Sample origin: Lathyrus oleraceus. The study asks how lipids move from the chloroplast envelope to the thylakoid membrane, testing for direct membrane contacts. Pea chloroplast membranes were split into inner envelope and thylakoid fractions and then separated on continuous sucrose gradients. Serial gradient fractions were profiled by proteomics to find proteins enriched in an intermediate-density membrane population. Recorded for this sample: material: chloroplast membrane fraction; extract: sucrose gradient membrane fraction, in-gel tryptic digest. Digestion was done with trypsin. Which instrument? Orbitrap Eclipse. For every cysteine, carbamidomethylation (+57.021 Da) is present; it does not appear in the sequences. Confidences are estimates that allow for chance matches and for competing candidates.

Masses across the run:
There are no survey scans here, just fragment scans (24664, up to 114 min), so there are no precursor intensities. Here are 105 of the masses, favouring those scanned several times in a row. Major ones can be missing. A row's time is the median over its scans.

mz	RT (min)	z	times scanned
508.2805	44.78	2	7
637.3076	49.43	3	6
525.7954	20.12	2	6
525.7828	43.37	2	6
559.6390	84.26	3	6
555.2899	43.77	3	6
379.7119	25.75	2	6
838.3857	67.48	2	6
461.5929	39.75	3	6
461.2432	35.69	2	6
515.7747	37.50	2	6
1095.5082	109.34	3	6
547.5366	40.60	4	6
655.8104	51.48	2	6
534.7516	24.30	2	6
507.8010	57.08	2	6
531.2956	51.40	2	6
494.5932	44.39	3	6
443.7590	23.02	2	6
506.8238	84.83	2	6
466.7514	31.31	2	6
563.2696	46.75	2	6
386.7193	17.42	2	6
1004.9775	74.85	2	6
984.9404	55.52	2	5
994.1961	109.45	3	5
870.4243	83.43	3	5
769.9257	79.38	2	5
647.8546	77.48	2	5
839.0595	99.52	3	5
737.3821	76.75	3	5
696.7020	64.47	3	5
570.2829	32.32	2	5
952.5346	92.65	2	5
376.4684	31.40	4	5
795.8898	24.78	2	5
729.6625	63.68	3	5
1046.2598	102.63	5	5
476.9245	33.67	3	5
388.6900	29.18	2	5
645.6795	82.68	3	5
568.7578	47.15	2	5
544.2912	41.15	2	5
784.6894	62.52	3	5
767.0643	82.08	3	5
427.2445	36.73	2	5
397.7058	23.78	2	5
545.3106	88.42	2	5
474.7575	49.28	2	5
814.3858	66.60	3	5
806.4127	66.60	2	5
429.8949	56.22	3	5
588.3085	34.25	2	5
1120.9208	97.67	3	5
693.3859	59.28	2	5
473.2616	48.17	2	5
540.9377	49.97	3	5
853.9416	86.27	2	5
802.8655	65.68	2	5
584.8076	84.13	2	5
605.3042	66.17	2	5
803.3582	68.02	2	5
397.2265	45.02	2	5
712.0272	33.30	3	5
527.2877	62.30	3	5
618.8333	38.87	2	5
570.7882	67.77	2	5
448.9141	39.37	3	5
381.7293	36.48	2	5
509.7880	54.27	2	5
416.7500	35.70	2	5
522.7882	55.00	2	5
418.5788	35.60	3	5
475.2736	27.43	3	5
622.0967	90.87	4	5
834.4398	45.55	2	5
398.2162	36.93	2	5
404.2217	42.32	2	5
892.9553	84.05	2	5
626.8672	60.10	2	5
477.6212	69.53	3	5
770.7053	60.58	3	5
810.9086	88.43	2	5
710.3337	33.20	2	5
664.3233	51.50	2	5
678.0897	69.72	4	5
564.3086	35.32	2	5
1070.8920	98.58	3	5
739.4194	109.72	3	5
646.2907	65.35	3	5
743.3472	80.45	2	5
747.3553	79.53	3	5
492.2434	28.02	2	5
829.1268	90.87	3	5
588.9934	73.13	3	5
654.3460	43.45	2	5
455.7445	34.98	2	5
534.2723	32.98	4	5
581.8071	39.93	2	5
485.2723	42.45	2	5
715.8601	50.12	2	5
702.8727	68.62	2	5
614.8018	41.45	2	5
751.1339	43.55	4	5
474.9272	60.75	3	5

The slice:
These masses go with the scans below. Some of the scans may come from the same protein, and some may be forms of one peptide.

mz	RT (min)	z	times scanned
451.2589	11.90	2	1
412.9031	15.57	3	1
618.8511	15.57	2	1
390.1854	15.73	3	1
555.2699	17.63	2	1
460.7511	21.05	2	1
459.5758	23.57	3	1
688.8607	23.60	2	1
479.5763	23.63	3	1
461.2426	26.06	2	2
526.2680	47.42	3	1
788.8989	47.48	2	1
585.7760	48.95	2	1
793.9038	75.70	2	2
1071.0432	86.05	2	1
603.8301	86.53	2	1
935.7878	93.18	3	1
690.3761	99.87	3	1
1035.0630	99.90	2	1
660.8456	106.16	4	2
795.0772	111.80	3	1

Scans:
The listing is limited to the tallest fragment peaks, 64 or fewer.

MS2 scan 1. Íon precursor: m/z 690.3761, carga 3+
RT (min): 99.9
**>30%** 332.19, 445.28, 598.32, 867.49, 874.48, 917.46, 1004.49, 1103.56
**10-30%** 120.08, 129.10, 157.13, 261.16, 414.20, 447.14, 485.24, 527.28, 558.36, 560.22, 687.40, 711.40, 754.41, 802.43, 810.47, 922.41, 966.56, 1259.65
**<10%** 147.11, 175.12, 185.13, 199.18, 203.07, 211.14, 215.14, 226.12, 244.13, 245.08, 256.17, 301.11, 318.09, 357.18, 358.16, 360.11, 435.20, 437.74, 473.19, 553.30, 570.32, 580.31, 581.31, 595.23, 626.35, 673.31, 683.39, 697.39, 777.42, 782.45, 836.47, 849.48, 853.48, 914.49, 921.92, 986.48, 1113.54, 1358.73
Peaks accounted for:
147.11  y1+ +K
261.16  y2+ +N
332.19  y3+ +A
445.28  y4+ +I
558.36  y5+ +I
687.40  y6+ +E
802.43  y7+ +D
917.46  y8+ +D
1004.49  y9+ +S
1103.56  y10+ +V
1259.65  y12+ +GV
1358.73  y13+ +V
914.49  y17++
185.13  b2+ +AL
357.18  b4+ +GD
485.24  b5+ +Q
598.32  b6+ +L
711.40  b7+ +I
810.47  b8+ +V
867.49  b9+ +G
966.56  b10+ +V
129.10  y1-H2O+
244.13  y2-NH3+
986.48  y9-H2O+
580.31  b6-H2O+
849.48  b9-H2O+
157.13  a2+
570.32  a6+
203.07  int. SD
245.08  int. DE
256.17  int. VGV
301.11  int. GDQ
318.09  int. SDD
358.16  int. DEI
360.11  int. DDE
414.20  int. LGDQ
447.14  int. SDDE
473.19  int. DDEI
Rank 1: ALGDQLIVGVVSDDEIIANK (99%)

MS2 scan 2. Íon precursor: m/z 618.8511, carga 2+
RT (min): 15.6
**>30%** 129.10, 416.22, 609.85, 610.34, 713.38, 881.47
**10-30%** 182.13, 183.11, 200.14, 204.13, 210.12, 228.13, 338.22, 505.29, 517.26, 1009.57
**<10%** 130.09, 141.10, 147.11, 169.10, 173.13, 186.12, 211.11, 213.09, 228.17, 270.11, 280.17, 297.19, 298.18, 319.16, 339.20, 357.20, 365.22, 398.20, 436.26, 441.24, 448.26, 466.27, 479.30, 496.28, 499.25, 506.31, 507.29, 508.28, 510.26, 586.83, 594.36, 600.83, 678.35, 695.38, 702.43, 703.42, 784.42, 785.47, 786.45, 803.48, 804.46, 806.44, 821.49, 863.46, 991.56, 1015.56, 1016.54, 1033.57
Peaks accounted for:
147.11  y1+ +K
204.13  y2+ +G
319.16  y3+ +D
416.22  y4+ +P
517.26  y5+ +T
713.38  y7+ +PV
357.20  y7++
784.42  y8+ +A
881.47  y9+ +P
441.24  y9++
1009.57  y10+ +K
505.29  y10++
228.13  b2+ +QV
821.49  b8+
1033.57  b10+ +PD
129.10  y1-H2O+
130.09  y1-NH3+
186.12  y2-H2O+
398.20  y4-H2O+
499.25  y5-H2O+
695.38  y7-H2O+
863.46  y9-H2O+
991.56  y10-H2O+
496.28  y10-H2O++
210.12  b2-H2O+
211.11  b2-NH3+
338.22  b3-H2O+
339.20  b3-NH3+
436.26  b4-NH3+
506.31  b5-H2O+
507.29  b5-NH3+
702.43  b7-H2O+
703.42  b7-NH3+
803.48  b8-H2O+
804.46  b8-NH3+
1015.56  b10-H2O+
1016.54  b10-NH3+
508.28  b10-H2O++
200.14  a2+
609.85  parent-H2O++
610.34  parent-NH3++
141.10  int. PA-CO
169.10  int. PA
213.09  int. PD
228.17  int. VK
270.11  int. PDG
280.17  int. PVT-H2O
297.19  int. KPA
298.18  int. PVT
365.22  int. PAPV
466.27  int. PAPVT
510.26  int. PVTPD
Rank 1: QVKPAPVTPDGK (99%)

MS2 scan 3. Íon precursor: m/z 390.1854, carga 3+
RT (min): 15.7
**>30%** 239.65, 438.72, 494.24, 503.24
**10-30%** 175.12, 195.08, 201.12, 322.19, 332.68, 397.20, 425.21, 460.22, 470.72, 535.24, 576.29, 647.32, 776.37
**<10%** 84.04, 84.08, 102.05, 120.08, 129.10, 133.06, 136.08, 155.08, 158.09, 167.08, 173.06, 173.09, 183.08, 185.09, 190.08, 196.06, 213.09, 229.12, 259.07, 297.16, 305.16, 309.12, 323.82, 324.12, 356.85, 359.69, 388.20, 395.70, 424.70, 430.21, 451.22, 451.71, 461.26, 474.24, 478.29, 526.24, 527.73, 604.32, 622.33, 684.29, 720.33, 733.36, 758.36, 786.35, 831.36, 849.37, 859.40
Peaks accounted for:
175.12  y1+ +R
322.19  y2+ +F
478.29  y3+ +R
239.65  y3++
297.16  y4++ +D
332.68  y5++ +A
397.20  y6++ +E
470.72  y7++ +M[+15.9949]
535.24  y8++ +E
229.12  b2+ +VE
158.09  y1-NH3+
305.16  y2-NH3+
461.26  y3-NH3+
576.29  y4-NH3+
647.32  y5-NH3+
776.37  y6-NH3+
388.20  y6-H2O++
438.72  y7-CH4SO++
503.24  y8-CH4SO++
526.24  y8-H2O++
201.12  a2+
84.04  imm E-H2O
102.05  imm E
120.08  imm F
Rank 1: VEM[+15.9949]EADRFR (99%)

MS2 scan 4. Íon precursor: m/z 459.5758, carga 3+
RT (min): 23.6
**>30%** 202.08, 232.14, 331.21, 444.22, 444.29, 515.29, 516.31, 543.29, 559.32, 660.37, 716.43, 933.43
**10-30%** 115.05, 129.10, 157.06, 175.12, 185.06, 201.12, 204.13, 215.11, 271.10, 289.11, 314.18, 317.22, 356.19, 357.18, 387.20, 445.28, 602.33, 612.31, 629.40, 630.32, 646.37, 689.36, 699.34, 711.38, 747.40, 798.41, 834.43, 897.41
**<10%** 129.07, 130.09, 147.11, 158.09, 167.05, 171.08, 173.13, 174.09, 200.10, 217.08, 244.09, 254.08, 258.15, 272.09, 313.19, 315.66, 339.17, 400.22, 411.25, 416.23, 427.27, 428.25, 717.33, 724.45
Peaks accounted for:
175.12  y1+ +R
232.14  y2+ +G
331.21  y3+ +V
444.29  y4+ +I
559.32  y5+ +D
660.37  y6+ +T
747.40  y7+ +S
834.43  y8+ +S
387.20  b3+ +RTE
444.22  b4+ +G
543.29  b5+ +V
630.32  b6+ +S
315.66  b6++
933.43  b9+ +STD
158.09  y1-NH3+
215.11  y2-NH3+
314.18  y3-NH3+
427.27  y4-NH3+
612.31  b6-H2O+
699.34  b7-H2O+
416.23  a4+
515.29  a5+
602.33  a6+
217.08  int. TD
Rank 1: RTEGVSSTDIVGR (99%)
Probably mixed in: SNSLAQLGK/2 at m/z 459.26, with y1+ 147.11, b2+ 202.08, y2+ 204.13, b3+ 289.11, y3+ 317.22, y5+ 516.31, y6+ 629.40, y7+ 716.43

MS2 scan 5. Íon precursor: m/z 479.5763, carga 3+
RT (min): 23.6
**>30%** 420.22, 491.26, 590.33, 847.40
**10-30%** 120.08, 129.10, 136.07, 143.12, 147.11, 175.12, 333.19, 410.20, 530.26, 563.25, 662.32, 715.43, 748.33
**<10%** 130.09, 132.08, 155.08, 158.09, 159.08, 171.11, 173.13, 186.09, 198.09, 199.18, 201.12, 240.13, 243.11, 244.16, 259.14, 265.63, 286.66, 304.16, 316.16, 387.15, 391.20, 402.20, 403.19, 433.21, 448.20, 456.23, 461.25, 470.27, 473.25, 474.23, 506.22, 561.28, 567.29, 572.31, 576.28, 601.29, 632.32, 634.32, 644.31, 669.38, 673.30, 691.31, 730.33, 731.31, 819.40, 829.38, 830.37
Peaks accounted for:
175.12  y1+ +R
333.19  y3+ +GT
420.22  y4+ +S
491.26  y5+ +A
590.33  y6+ +V
186.09  b2+ +GQ
461.25  b4+ +KF
576.28  b5+ +D
691.31  b6+ +D
748.33  b7+ +G
847.40  b8+ +V
259.14  y2-NH3+
316.16  y3-NH3+
403.19  y4-NH3+
473.25  y5-H2O+
474.23  y5-NH3+
572.31  y6-H2O+
286.66  y6-H2O++
673.30  b6-H2O+
829.38  b8-H2O+
830.37  b8-NH3+
158.09  a2+
819.40  a8+
143.12  int. VA-CO
159.08  int. AS
171.11  int. VA
387.15  int. DDGV
391.20  int. KFD
506.22  int. KFDD
120.08  imm F
Rank 1: GQKFDDGVVASGTR (99%)

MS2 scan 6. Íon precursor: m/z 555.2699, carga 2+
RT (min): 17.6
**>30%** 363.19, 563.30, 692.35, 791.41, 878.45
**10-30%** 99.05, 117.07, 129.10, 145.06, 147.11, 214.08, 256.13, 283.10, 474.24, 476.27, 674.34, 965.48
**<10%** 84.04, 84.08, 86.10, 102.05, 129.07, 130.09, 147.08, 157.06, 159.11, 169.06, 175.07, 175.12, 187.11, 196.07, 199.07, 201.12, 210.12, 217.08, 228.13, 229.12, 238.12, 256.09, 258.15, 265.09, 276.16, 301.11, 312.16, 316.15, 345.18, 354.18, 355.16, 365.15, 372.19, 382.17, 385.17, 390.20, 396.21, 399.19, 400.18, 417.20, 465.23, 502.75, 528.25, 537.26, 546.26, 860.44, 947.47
Peaks accounted for:
147.11  y1+ +K
276.16  y2+ +E
363.19  y3+ +S
476.27  y4+ +L
563.30  y5+ +S
692.35  y6+ +E
791.41  y7+ +V
396.21  y7++
878.45  y8+ +S
965.48  y9+ +S
145.06  b2+ +GS
129.10  y1-H2O+
130.09  y1-NH3+
258.15  y2-H2O+
345.18  y3-H2O+
674.34  y6-H2O+
860.44  y8-H2O+
947.47  y9-H2O+
474.24  y9-H2O++
214.08  b3-H2O+
301.11  b4-H2O+
400.18  b5-H2O+
117.07  a2+
546.26  parent-H2O++
147.08  int. SS-CO
157.06  int. SS-H2O
159.11  int. SV-CO
175.07  int. SS
187.11  int. SV
199.07  int. ES-H2O
201.12  int. SL
217.08  int. ES
229.12  int. VE
316.15  int. SVE
417.20  int. ESLS
84.04  imm E-H2O
84.08  imm K-NH3
86.10  imm L/I
102.05  imm E
Rank 1: GSSSVESLSEK (99%)

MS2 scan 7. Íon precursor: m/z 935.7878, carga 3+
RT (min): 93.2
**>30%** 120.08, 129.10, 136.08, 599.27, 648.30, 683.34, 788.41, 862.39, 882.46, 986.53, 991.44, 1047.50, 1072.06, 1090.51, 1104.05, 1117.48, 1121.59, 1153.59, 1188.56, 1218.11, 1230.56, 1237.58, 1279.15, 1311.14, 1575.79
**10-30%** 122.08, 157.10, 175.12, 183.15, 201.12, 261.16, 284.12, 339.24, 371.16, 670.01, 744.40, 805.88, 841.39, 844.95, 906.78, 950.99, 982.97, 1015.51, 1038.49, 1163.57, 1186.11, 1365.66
Peaks accounted for:
175.12  y1+ +R
648.30  y5+
862.39  y7+ +VD
991.44  y8+ +E
1090.51  y9+ +V
1237.58  y10+ +F
1365.66  y11+ +K
683.34  y11++
1575.79  y13+ +PL
788.41  y13++
844.95  y14++ +I
1047.50  y17++ +EM[+15.9949]E
1104.05  y18++ +I
1153.59  y19++ +V
1218.11  y20++ +E
1311.14  y22++ +GE
906.78  y23+++ +P
371.16  b4+
599.27  b6+ +EV
841.39  b8+ +IE
1117.48  b10+ +M[+15.9949]E
1230.56  b11+ +I
1015.51  y17-CH4SO++
1038.49  y17-H2O++
1186.11  y20-CH4SO++
157.10  a2+
284.12  int. PGE
339.24  int. PLK
120.08  imm F
Rank 1: SPGEEVIEM[+15.9949]EIPLKFVEVDEEQSR (99%)

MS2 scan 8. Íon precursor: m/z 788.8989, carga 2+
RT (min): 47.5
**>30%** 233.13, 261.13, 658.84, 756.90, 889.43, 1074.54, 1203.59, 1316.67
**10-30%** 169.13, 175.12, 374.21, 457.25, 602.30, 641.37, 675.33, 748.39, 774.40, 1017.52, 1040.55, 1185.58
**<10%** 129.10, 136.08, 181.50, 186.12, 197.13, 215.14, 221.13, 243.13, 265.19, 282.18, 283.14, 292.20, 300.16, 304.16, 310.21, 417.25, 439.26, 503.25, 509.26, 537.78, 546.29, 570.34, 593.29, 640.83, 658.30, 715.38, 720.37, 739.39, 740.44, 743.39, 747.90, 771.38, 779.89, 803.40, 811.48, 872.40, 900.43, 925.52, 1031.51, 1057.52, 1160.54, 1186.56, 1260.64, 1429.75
Peaks accounted for:
175.12  y1+ +R
304.16  y2+ +E
417.25  y3+ +I
546.29  y4+ +E
675.33  y5+ +E
774.40  y6+ +V
889.43  y7+ +D
1017.52  y8+ +K
509.26  y8++
1074.54  y9+ +G
537.78  y9++
1203.59  y10+ +E
602.30  y10++
1316.67  y11+ +L
658.84  y11++
1429.75  y12+ +L
715.38  y12++
261.13  b2+ +M[+15.9949]L
374.21  b3+ +L
503.25  b4+ +E
803.40  b7+ +GKD
1031.51  b9+ +VE
1160.54  b10+ +E
658.30  y5-NH3+
872.40  y7-NH3+
1057.52  y9-NH3+
1185.58  y10-H2O+
1186.56  y10-NH3+
593.29  y10-H2O++
197.13  b2-CH4SO+
310.21  b3-CH4SO+
439.26  b4-CH4SO+
233.13  a2+
756.90  parent-CH4SO++
779.89  parent-H2O++
186.12  int. GK
215.14  int. LE-CO
243.13  int. LE
300.16  int. LEG
Rank 1: M[+15.9949]LLEGKDVEEIER (99%)
Probably mixed in: GASTGYDNAVALPAGGR/2 at m/z 788.89, with y5+ 457.25, y6+ 570.34, y7+ 641.37, y8+ 740.44, y9+ 811.48, y10+ 925.52, y11+ 1040.55, y13+ 1260.64

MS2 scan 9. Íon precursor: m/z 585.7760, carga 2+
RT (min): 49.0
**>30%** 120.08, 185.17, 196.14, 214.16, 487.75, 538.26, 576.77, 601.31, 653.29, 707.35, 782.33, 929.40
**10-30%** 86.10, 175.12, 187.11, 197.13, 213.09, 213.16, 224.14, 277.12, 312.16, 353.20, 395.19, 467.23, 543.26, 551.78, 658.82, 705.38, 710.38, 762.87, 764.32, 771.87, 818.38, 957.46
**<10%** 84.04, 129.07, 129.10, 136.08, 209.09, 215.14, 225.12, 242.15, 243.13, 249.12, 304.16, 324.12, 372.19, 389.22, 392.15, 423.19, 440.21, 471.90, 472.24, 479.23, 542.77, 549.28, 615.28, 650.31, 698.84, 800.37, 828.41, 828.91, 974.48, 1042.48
Peaks accounted for:
175.12  y1+ +R
304.16  y2+ +E
467.23  y3+ +Y
538.26  y4+ +A
653.29  y5+ +D
782.33  y6+ +E
929.40  y7+ +F
1042.48  y8+ +L
242.15  b2+ +QL
389.22  b3+ +F
764.32  y6-H2O+
224.14  b2-H2O+
225.12  b2-NH3+
372.19  b3-NH3+
615.28  b5-H2O+
214.16  a2+
576.77  parent-H2O++
249.12  int. FE-CO
277.12  int. FE
392.15  int. FED
84.04  imm E-H2O
86.10  imm L/I
120.08  imm F
136.08  imm Y
Rank 1: QLFEDAYER (99%)

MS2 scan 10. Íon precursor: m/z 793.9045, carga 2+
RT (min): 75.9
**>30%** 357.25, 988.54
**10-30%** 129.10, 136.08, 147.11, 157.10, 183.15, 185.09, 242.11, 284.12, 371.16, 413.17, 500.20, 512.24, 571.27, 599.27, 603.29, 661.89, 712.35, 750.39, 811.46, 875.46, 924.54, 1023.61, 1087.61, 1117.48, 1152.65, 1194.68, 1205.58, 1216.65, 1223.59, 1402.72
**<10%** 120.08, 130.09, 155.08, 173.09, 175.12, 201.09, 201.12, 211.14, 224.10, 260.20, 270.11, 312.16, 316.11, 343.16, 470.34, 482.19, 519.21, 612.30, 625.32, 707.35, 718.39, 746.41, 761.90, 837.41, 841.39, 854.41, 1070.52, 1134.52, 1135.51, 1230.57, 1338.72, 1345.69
Relative to scan 7, the neutral mass is about 1218.55 Da lighter. Shared peaks include that scan's b4+, b6+, b8+ and b10+. Moved by the same mass: that scan's y11+ to 147.11 (y1+ here), y13+ to 357.25 (y3+ here).
Peaks accounted for:
147.11  y1+ +K
260.20  y2+ +L
357.25  y3+ +P
470.34  y4+ +I
746.41  y6+ +M[+15.9949]E
875.46  y7+ +E
988.54  y8+ +I
1087.61  y9+ +V
1216.65  y10+ +E
1345.69  y11+ +E
1402.72  y12+ +G
750.39  y13++ +P
185.09  b2+ +SP
242.11  b3+ +G
371.16  b4+ +E
500.20  b5+ +E
599.27  b6+ +V
712.35  b7+ +I
841.39  b8+ +E
1117.48  b10+ +M[+15.9949]E
129.10  y1-H2O+
130.09  y1-NH3+
811.46  y7-CH4SO+
924.54  y8-CH4SO+
1023.61  y9-CH4SO+
1152.65  y10-CH4SO+
1338.72  y12-CH4SO+
718.39  y13-CH4SO++
224.10  b3-H2O+
482.19  b5-H2O+
157.10  a2+
343.16  a4+
571.27  a6+
761.90  parent-CH4SO++
155.08  int. PG
183.15  int. IP-CO
211.14  int. IP
284.12  int. PGE
316.11  int. GEE
413.17  int. PGEE
512.24  int. PGEEV
519.21  int. IEM[+15.9949]E
625.32  int. PGEEVI
Rank 1: SPGEEVIEM[+15.9949]EIPLK (99%)

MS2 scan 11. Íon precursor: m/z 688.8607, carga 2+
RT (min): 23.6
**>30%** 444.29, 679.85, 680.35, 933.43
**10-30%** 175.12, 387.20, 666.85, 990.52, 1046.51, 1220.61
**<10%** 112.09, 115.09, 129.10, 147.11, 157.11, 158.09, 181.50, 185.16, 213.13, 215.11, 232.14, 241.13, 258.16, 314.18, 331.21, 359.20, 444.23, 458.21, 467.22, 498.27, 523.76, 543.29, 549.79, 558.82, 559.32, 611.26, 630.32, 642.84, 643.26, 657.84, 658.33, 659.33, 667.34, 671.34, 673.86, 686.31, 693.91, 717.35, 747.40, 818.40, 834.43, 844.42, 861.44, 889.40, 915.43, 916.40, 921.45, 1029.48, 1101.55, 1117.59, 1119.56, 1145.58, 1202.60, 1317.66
Same neutral mass as scan 4, in a different charge state and at about the same time. Recurring here: that scan's b9+, y1+, y2+, y3+, y4+, y5+, y7+ and y8+.
Peaks accounted for:
175.12  y1+ +R
232.14  y2+ +G
331.21  y3+ +V
444.29  y4+ +I
559.32  y5+ +D
747.40  y7+ +ST
834.43  y8+ +S
990.52  y10+ +GV
1119.56  y11+ +E
1220.61  y12+ +T
258.16  b2+ +RT
387.20  b3+ +E
543.29  b5+ +GV
630.32  b6+ +S
717.35  b7+ +S
818.40  b8+ +T
933.43  b9+ +D
467.22  b9++
1046.51  b10+ +I
523.76  b10++
1145.58  b11+ +V
1202.60  b12+ +G
157.11  y1-H2O+
158.09  y1-NH3+
215.11  y2-NH3+
314.18  y3-NH3+
1101.55  y11-H2O+
241.13  b2-NH3+
916.40  b9-NH3+
458.21  b9-H2O++
1029.48  b10-NH3+
359.20  a3+
1117.59  a11+
679.85  parent-H2O++
680.35  parent-NH3++
112.09  imm R-NH3
Rank 1: RTEGVSSTDIVGR (99%)

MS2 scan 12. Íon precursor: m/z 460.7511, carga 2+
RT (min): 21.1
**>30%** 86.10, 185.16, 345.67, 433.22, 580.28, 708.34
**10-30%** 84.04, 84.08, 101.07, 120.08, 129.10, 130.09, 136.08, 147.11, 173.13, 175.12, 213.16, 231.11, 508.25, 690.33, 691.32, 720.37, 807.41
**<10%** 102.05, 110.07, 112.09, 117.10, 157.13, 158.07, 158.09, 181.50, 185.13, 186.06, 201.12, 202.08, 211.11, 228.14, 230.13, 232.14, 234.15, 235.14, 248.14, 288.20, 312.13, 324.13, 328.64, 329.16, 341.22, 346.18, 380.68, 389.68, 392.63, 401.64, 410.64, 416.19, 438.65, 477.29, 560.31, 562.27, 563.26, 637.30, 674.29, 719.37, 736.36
Peaks accounted for:
175.12  y1+ +R
232.14  y2+ +G
346.18  y3+ +N
433.22  y4+ +S
580.28  y5+ +F
708.34  y6+ +Q
807.41  y7+ +V
213.16  b2+ +IV
341.22  b3+ +Q
158.09  y1-NH3+
329.16  y3-NH3+
416.19  y4-NH3+
562.27  y5-H2O+
563.26  y5-NH3+
690.33  y6-H2O+
691.32  y6-NH3+
345.67  y6-H2O++
185.16  a2+
202.08  int. SN
228.14  int. VQ
84.04  imm Q-NH3
86.10  imm L/I
101.07  imm Q
112.09  imm R-NH3
120.08  imm F
Rank 1: IVQFSNGR (99%)

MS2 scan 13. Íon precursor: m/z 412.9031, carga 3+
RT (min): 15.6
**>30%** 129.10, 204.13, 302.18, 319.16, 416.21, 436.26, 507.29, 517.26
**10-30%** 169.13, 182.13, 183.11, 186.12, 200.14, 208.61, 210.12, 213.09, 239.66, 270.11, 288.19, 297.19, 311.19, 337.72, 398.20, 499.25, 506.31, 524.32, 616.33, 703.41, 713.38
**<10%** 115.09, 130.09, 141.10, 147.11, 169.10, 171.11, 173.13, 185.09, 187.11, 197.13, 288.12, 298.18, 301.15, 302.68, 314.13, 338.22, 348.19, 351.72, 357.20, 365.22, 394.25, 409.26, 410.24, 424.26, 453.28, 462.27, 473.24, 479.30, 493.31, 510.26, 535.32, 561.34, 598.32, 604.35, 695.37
The same neutral mass as scan 2, at another charge and at about the same time. The peaks in common include that scan's y1+, y2+, y3+, y4+, y5+, y7+ and y7++.
Peaks accounted for:
147.11  y1+ +K
204.13  y2+ +G
319.16  y3+ +D
416.21  y4+ +P
208.61  y4++
517.26  y5+ +T
616.33  y6+ +V
713.38  y7+ +P
357.20  y7++
453.28  b4+
524.32  b5+ +A
311.19  b6++ +P
129.10  y1-H2O+
130.09  y1-NH3+
186.12  y2-H2O+
187.11  y2-NH3+
301.15  y3-H2O+
398.20  y4-H2O+
499.25  y5-H2O+
598.32  y6-H2O+
695.37  y7-H2O+
348.19  y7-H2O++
210.12  b2-H2O+
338.22  b3-H2O+
436.26  b4-NH3+
506.31  b5-H2O+
507.29  b5-NH3+
604.35  b6-NH3+
302.18  b6-H2O++
302.68  b6-NH3++
703.41  b7-NH3+
351.72  b7-H2O++
200.14  a2+
141.10  int. PA-CO
169.10  int. PA
169.13  int. PV-CO
185.09  int. PD-CO
197.13  int. PV
213.09  int. PD
270.11  int. PDG
297.19  int. KPA
298.18  int. PVT
314.13  int. TPD
365.22  int. PAPV
394.25  int. KPAP
Rank 1: QVKPAPVTPDGK (99%)

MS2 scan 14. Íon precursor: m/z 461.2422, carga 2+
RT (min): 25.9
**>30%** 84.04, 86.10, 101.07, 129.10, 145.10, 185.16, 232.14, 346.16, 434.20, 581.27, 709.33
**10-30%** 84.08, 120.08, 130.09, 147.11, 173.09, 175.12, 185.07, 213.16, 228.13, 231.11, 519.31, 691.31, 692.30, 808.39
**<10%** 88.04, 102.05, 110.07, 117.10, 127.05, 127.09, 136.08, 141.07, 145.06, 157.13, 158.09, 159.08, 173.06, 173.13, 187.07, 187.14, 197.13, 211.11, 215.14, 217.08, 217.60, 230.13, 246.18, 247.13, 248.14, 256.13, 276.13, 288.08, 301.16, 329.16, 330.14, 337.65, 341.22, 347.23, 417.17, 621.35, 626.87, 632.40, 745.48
Compared with scan 12, the neutral mass is about 0.98 Da heavier. The peaks in common include that scan's b2+, b3+, y1+ and y2+. Shifted by that mass: that scan's y4+ to 434.20, y5+ to 581.27, y6+ to 709.33, y7+ to 808.39.
Peaks accounted for:
175.12  y1+ +R
232.14  y2+ +G
434.20  y4+ +SN[+0.9840]
217.60  y4++
581.27  y5+ +F
709.33  y6+ +Q
808.39  y7+ +V
213.16  b2+ +IV
341.22  b3+ +Q
158.09  y1-NH3+
329.16  y3-H2O+
330.14  y3-NH3+
417.17  y4-NH3+
691.31  y6-H2O+
692.30  y6-NH3+
346.16  y6-H2O++
185.16  a2+
145.06  int. N[+0.9840]G-CO
173.06  int. N[+0.9840]G
228.13  int. VQ
248.14  int. QF-CO
276.13  int. QF
84.04  imm Q-NH3
86.10  imm L/I
101.07  imm Q
120.08  imm F
Rank 1: IVQFSN[+0.9840]GR (98%)

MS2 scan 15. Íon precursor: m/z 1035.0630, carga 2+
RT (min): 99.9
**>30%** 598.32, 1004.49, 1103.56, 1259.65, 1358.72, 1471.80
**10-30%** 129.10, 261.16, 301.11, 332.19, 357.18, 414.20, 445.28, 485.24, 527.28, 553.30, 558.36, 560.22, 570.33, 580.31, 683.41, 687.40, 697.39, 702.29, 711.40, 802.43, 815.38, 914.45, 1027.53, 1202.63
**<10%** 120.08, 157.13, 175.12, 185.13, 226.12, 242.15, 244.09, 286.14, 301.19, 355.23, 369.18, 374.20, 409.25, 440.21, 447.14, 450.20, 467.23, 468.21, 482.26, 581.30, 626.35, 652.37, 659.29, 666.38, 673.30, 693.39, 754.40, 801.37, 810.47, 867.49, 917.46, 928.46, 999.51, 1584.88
The same neutral mass as scan 1, in a different charge state and at about the same time. Shared peaks include scan 1's y5+, y6+, y7+, y8+, y9+, y10+, y12+ and y13+.
Peaks accounted for:
261.16  y2+ +NK
332.19  y3+ +A
445.28  y4+ +I
558.36  y5+ +I
687.40  y6+ +E
802.43  y7+ +D
917.46  y8+ +D
1004.49  y9+ +S
1103.56  y10+ +V
1202.63  y11+ +V
1259.65  y12+ +G
1358.72  y13+ +V
1471.80  y14+ +I
1584.88  y15+ +L
185.13  b2+ +AL
242.15  b3+ +G
357.18  b4+ +D
485.24  b5+ +Q
598.32  b6+ +L
711.40  b7+ +I
810.47  b8+ +V
867.49  b9+ +G
129.10  y1-H2O+
467.23  b5-H2O+
468.21  b5-NH3+
580.31  b6-H2O+
581.30  b6-NH3+
693.39  b7-H2O+
157.13  a2+
570.33  a6+
683.41  a7+
244.09  int. DQ
286.14  int. LGD
301.11  int. GDQ
355.23  int. QLI
414.20  int. LGDQ
447.14  int. SDDE
Rank 1: ALGDQLIVGVVSDDEIIANK (99%)

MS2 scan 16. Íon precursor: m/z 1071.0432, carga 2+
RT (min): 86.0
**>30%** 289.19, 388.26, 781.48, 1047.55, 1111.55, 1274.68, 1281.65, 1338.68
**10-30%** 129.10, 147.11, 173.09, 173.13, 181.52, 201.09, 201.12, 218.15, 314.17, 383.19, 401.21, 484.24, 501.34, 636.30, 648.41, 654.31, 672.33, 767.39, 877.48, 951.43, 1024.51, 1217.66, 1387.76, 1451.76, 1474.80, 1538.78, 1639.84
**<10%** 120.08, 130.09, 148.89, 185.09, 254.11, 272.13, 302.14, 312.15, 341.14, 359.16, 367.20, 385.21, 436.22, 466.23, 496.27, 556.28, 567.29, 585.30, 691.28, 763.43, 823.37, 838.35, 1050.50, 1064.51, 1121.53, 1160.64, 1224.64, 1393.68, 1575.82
Peaks accounted for:
147.11  y1+ +K
218.15  y2+ +A
289.19  y3+ +A
388.26  y4+ +V
501.34  y5+ +I
648.41  y6+ +F
763.43  y7+ +D
877.48  y8+ +N
1024.51  y9+ +M[+15.9949]
1111.55  y10+ +S
556.28  y10++
1224.64  y11+ +L
1281.65  y12+ +G
1338.68  y13+ +G
1451.76  y14+ +I
1538.78  y15+ +S
1639.84  y16+ +T
201.09  b2+ +AE
314.17  b3+ +L
401.21  b4+ +S
129.10  y1-H2O+
130.09  y1-NH3+
201.12  y2-NH3+
1047.55  y10-CH4SO+
1160.64  y11-CH4SO+
1217.66  y12-CH4SO+
1274.68  y13-CH4SO+
1387.76  y14-CH4SO+
1474.80  y15-CH4SO+
383.19  b4-H2O+
484.24  b5-H2O+
585.30  b6-H2O+
672.33  b7-H2O+
173.09  a2+
120.08  imm F
Rank 1: AELSTTSIGGLSM[+15.9949]NDFIVAAK (99%)

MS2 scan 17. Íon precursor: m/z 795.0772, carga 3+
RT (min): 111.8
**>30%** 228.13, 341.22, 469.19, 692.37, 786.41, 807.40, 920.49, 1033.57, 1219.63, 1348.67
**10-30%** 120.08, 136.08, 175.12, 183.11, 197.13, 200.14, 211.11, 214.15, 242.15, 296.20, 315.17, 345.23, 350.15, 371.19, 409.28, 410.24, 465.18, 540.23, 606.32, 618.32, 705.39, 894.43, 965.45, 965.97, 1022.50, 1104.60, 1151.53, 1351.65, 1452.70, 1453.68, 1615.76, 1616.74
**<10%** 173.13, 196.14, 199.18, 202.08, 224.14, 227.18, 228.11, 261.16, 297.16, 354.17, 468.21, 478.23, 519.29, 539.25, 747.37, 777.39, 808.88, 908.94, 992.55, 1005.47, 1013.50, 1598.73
Peaks accounted for:
261.16  y2+ +NK
618.32  y5+ +NDK
747.37  y6+ +E
894.43  y7+ +F
1022.50  y8+ +Q
1151.53  y9+ +E
1351.65  y11+ +SL
1452.70  y12+ +T
1615.76  y13+ +Y
965.45  y16++ +NSI
228.13  b2+ +LN
341.22  b3+ +L
1005.47  y8-NH3+
1598.73  y13-NH3+
1013.50  y17-NH3++
211.11  b2-NH3+
200.14  a2+
297.16  int. INS-H2O
315.17  int. INS
371.19  int. LEQ
478.23  int. NSIY
120.08  imm F
136.08  imm Y
Rank 1: LNLINSIYTSLEQFENDKNK (99%)

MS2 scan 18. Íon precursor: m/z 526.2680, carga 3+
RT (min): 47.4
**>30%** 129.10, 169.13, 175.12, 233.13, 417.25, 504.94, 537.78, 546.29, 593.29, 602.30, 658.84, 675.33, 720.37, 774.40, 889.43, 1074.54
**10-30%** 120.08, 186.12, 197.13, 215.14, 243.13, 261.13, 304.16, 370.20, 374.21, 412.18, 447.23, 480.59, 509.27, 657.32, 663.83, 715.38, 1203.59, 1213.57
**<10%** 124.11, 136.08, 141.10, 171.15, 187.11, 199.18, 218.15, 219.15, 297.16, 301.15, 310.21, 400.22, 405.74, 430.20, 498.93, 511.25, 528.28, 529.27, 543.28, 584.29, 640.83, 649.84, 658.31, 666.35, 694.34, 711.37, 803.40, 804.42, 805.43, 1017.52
Same neutral mass as scan 8, in a different charge state and at about the same time. Shared peaks include that scan's y8+, y8++, y9+, y9++, y10+, y10++, y11++ and y12++.
Peaks accounted for:
175.12  y1+ +R
304.16  y2+ +E
417.25  y3+ +I
546.29  y4+ +E
675.33  y5+ +E
774.40  y6+ +V
889.43  y7+ +D
1017.52  y8+ +K
509.27  y8++
1074.54  y9+ +G
537.78  y9++
1203.59  y10+ +E
602.30  y10++
658.84  y11++ +L
715.38  y12++ +L
261.13  b2+ +M[+15.9949]L
374.21  b3+ +L
803.40  b7+
400.22  y3-NH3+
528.28  y4-H2O+
529.27  y4-NH3+
657.32  y5-H2O+
658.31  y5-NH3+
593.29  y10-H2O++
649.84  y11-H2O++
197.13  b2-CH4SO+
310.21  b3-CH4SO+
233.13  a2+
504.94  parent-CH4SO+++
186.12  int. GK
215.14  int. LE-CO
243.13  int. LE
301.15  int. GKD
430.20  int. EGKD
Rank 1: M[+15.9949]LLEGKDVEEIER (99%)

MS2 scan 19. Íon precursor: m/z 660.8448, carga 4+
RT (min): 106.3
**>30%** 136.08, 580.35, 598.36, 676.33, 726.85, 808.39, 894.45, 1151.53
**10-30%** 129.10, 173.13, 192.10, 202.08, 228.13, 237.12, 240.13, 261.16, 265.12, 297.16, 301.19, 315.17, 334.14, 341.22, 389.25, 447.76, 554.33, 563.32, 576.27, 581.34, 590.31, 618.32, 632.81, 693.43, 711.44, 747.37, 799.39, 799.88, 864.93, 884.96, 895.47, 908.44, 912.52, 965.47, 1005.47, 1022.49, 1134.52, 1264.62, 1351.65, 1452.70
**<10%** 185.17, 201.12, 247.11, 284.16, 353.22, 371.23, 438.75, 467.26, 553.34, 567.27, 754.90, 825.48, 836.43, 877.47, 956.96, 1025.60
Relative to scan 17, this peptide measures about 257.14 Da heavier. Recurring here: scan 17's y2+, y5+, y6+, y8+, y9+, y11+, y12+ and y16++. Moved by the same mass: scan 17's b3+ to 598.36 (b5+ here).
Peaks accounted for:
261.16  y2+ +NK
389.25  y3+ +K
618.32  y5+ +ND
747.37  y6+ +E
1022.49  y8+ +QF
1151.53  y9+ +E
576.27  y9++
1264.62  y10+ +L
632.81  y10++
1351.65  y11+ +S
676.33  y11++
1452.70  y12+ +T
726.85  y12++
808.39  y13++ +Y
864.93  y14++ +I
908.44  y15++ +S
965.47  y16++ +N
371.23  b3+ +EKL
598.36  b5+ +NL
711.44  b6+ +I
825.48  b7+ +N
912.52  b8+ +S
1025.60  b9+ +I
129.10  y1-H2O+
1005.47  y8-NH3+
567.27  y9-H2O++
956.96  y16-NH3++
240.13  b2-H2O+
353.22  b3-H2O+
467.26  b4-H2O+
580.35  b5-H2O+
693.43  b6-H2O+
447.76  b8-H2O++
173.13  int. SI-CO
201.12  int. SI
202.08  int. NS
228.13  int. LN
237.12  int. YT-CO
247.11  int. YT-H2O
265.12  int. YT
297.16  int. INS-H2O
315.17  int. INS
341.22  int. LNL
136.08  imm Y
Rank 1: EKLNLINSIYTSLEQFENDKNK (99%)

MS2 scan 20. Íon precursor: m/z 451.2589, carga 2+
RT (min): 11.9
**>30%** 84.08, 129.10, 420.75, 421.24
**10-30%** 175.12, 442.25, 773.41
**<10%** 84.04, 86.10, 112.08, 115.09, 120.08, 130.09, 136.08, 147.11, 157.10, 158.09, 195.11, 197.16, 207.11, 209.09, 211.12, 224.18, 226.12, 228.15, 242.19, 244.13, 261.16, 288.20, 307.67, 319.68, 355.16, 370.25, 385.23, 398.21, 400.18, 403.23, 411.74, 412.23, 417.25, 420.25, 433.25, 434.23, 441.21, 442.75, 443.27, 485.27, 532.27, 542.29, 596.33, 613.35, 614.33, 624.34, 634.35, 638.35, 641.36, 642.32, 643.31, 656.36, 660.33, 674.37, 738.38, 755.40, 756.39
Peaks accounted for:
147.11  y1+ +K
261.16  y2+ +N
532.27  y5+ +GDV
660.33  y6+ +Q
773.41  y7+ +L
242.19  b2+ +KL
370.25  b3+ +Q
542.29  b5+ +GD
641.36  b6+ +V
755.40  b7+ +N
129.10  y1-H2O+
130.09  y1-NH3+
244.13  y2-NH3+
642.32  y6-H2O+
643.31  y6-NH3+
756.39  y7-NH3+
224.18  b2-H2O+
624.34  b6-NH3+
738.38  b7-NH3+
442.25  parent-H2O++
442.75  parent-NH3++
400.18  int. QGDV
84.04  imm Q-NH3
84.08  imm K-NH3
86.10  imm L/I
Rank 1: KLQGDVNK (85%) or KLQDGVNK (10%)
Two adjacent residues could be the other way round.

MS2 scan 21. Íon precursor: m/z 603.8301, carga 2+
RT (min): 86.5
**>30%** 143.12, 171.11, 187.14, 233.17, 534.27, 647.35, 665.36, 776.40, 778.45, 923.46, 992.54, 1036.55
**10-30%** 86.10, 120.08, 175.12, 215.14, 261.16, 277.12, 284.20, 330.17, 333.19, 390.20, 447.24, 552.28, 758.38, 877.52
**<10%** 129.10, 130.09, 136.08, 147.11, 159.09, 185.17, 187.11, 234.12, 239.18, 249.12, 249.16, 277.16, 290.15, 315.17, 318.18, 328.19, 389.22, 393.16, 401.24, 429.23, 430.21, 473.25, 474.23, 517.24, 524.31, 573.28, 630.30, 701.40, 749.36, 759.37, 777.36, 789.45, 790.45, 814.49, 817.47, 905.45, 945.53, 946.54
Peaks accounted for:
147.11  y1+ +K
333.19  y2+ +W
447.24  y3+ +N
534.27  y4+ +S
647.35  y5+ +L
776.40  y6+ +E
923.46  y7+ +F
1036.55  y8+ +L
171.11  b2+ +AV
284.20  b3+ +L
129.10  y1-H2O+
130.09  y1-NH3+
430.21  y3-NH3+
517.24  y4-NH3+
315.17  y5-H2O++
758.38  y6-H2O+
759.37  y6-NH3+
905.45  y7-H2O+
143.12  a2+
233.17  int. LF-CO
249.12  int. FE-CO
261.16  int. LF
277.12  int. FE
390.20  int. LFE
86.10  imm L/I
120.08  imm F
159.09  imm W
Rank 1: AVLFELSNWK (99%)
Probably mixed in: TIDVLLYVDR/2 at m/z 603.84, with y1+ 175.12, b2+ 215.14, y2+ 290.15, b3+ 330.17, y3+ 389.22, b4+ 429.23, y4+ 552.28, y5+ 665.36, y6+ 778.45, y7+ 877.52, y8+ 992.54

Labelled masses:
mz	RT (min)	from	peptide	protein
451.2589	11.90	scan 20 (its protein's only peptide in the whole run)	KLQGDVNK	BHLH domain-containing protein (A0A9D4ZXZ0) (rests on one peptide)
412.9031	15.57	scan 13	QVKPAPVTPDGK	Uncharacterized protein (A0A9D5AYX4)
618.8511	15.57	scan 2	QVKPAPVTPDGK	Uncharacterized protein (A0A9D5AYX4)
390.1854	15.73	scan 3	VEM[+15.9949]EADRFR	atpF
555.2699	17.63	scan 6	GSSSVESLSEK	Ethanolamine-phosphate cytidylyltransferase (A0A9D4XZ43)
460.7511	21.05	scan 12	IVQFSNGR	Ethanolamine-phosphate cytidylyltransferase (A0A9D4XZ43)
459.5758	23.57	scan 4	RTEGVSSTDIVGR	Ethanolamine-phosphate cytidylyltransferase (A0A9D4XZ43)
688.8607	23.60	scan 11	RTEGVSSTDIVGR	Ethanolamine-phosphate cytidylyltransferase (A0A9D4XZ43)
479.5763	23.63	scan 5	GQKFDDGVVASGTR	Ethanolamine-phosphate cytidylyltransferase (A0A9D4XZ43)
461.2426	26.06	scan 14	IVQFSN[+0.9840]GR	Ethanolamine-phosphate cytidylyltransferase (A0A9D4XZ43)
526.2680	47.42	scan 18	M[+15.9949]LLEGKDVEEIER	Embryo defective (A0A9D4VT54)
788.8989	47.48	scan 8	M[+15.9949]LLEGKDVEEIER	Embryo defective (A0A9D4VT54)
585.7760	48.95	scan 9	QLFEDAYER	Small ribosomal subunit protein bS1c (A0A9D5BN94)
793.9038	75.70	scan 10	SPGEEVIEM[+15.9949]EIPLK	Small ribosomal subunit protein bS1c (A0A9D5BN94)
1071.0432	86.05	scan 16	AELSTTSIGGLSM[+15.9949]NDFIVAAK	4a-hydroxytetrahydrobiopterin dehydratase (A0A9D4W4U8)
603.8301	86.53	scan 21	AVLFELSNWK	Embryo defective (A0A9D4VT54)
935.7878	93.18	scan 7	SPGEEVIEM[+15.9949]EIPLKFVEVDEEQSR	Small ribosomal subunit protein bS1c (A0A9D5BN94)
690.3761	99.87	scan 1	ALGDQLIVGVVSDDEIIANK	Ethanolamine-phosphate cytidylyltransferase (A0A9D4XZ43)
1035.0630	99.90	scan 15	ALGDQLIVGVVSDDEIIANK	Ethanolamine-phosphate cytidylyltransferase (A0A9D4XZ43)
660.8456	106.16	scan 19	EKLNLINSIYTSLEQFENDKNK	atpF
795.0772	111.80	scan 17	LNLINSIYTSLEQFENDKNK	atpF

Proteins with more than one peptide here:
- Scans 1, 4, 5, 6, 11, 12, 14 and 15: 5 peptides of Ethanolamine-phosphate cytidylyltransferase (KIW84_033847, A0A9D4XZ43). These scans cover residues 2-12, 79-98, 176-188, 216-229 and 240-247 of its 420 residues.
- Scans 3, 17 and 19: 3 peptides of ATP synthase subunit b, chloroplastic (atpF, P08214). These scans cover residues 77-85 and 95-116 of its 172 residues.
- Scans 7, 9 and 10: 3 peptides of Small ribosomal subunit protein bS1c (KIW84_014467, A0A9D5BN94). These scans cover residues 55-63 and 216-239 of its 407 residues.
- Scans 8, 18 and 21: 2 peptides of Embryo defective (KIW84_075213, A0A9D4VT54). These scans cover residues 115-124 and 289-301 of its 336 residues.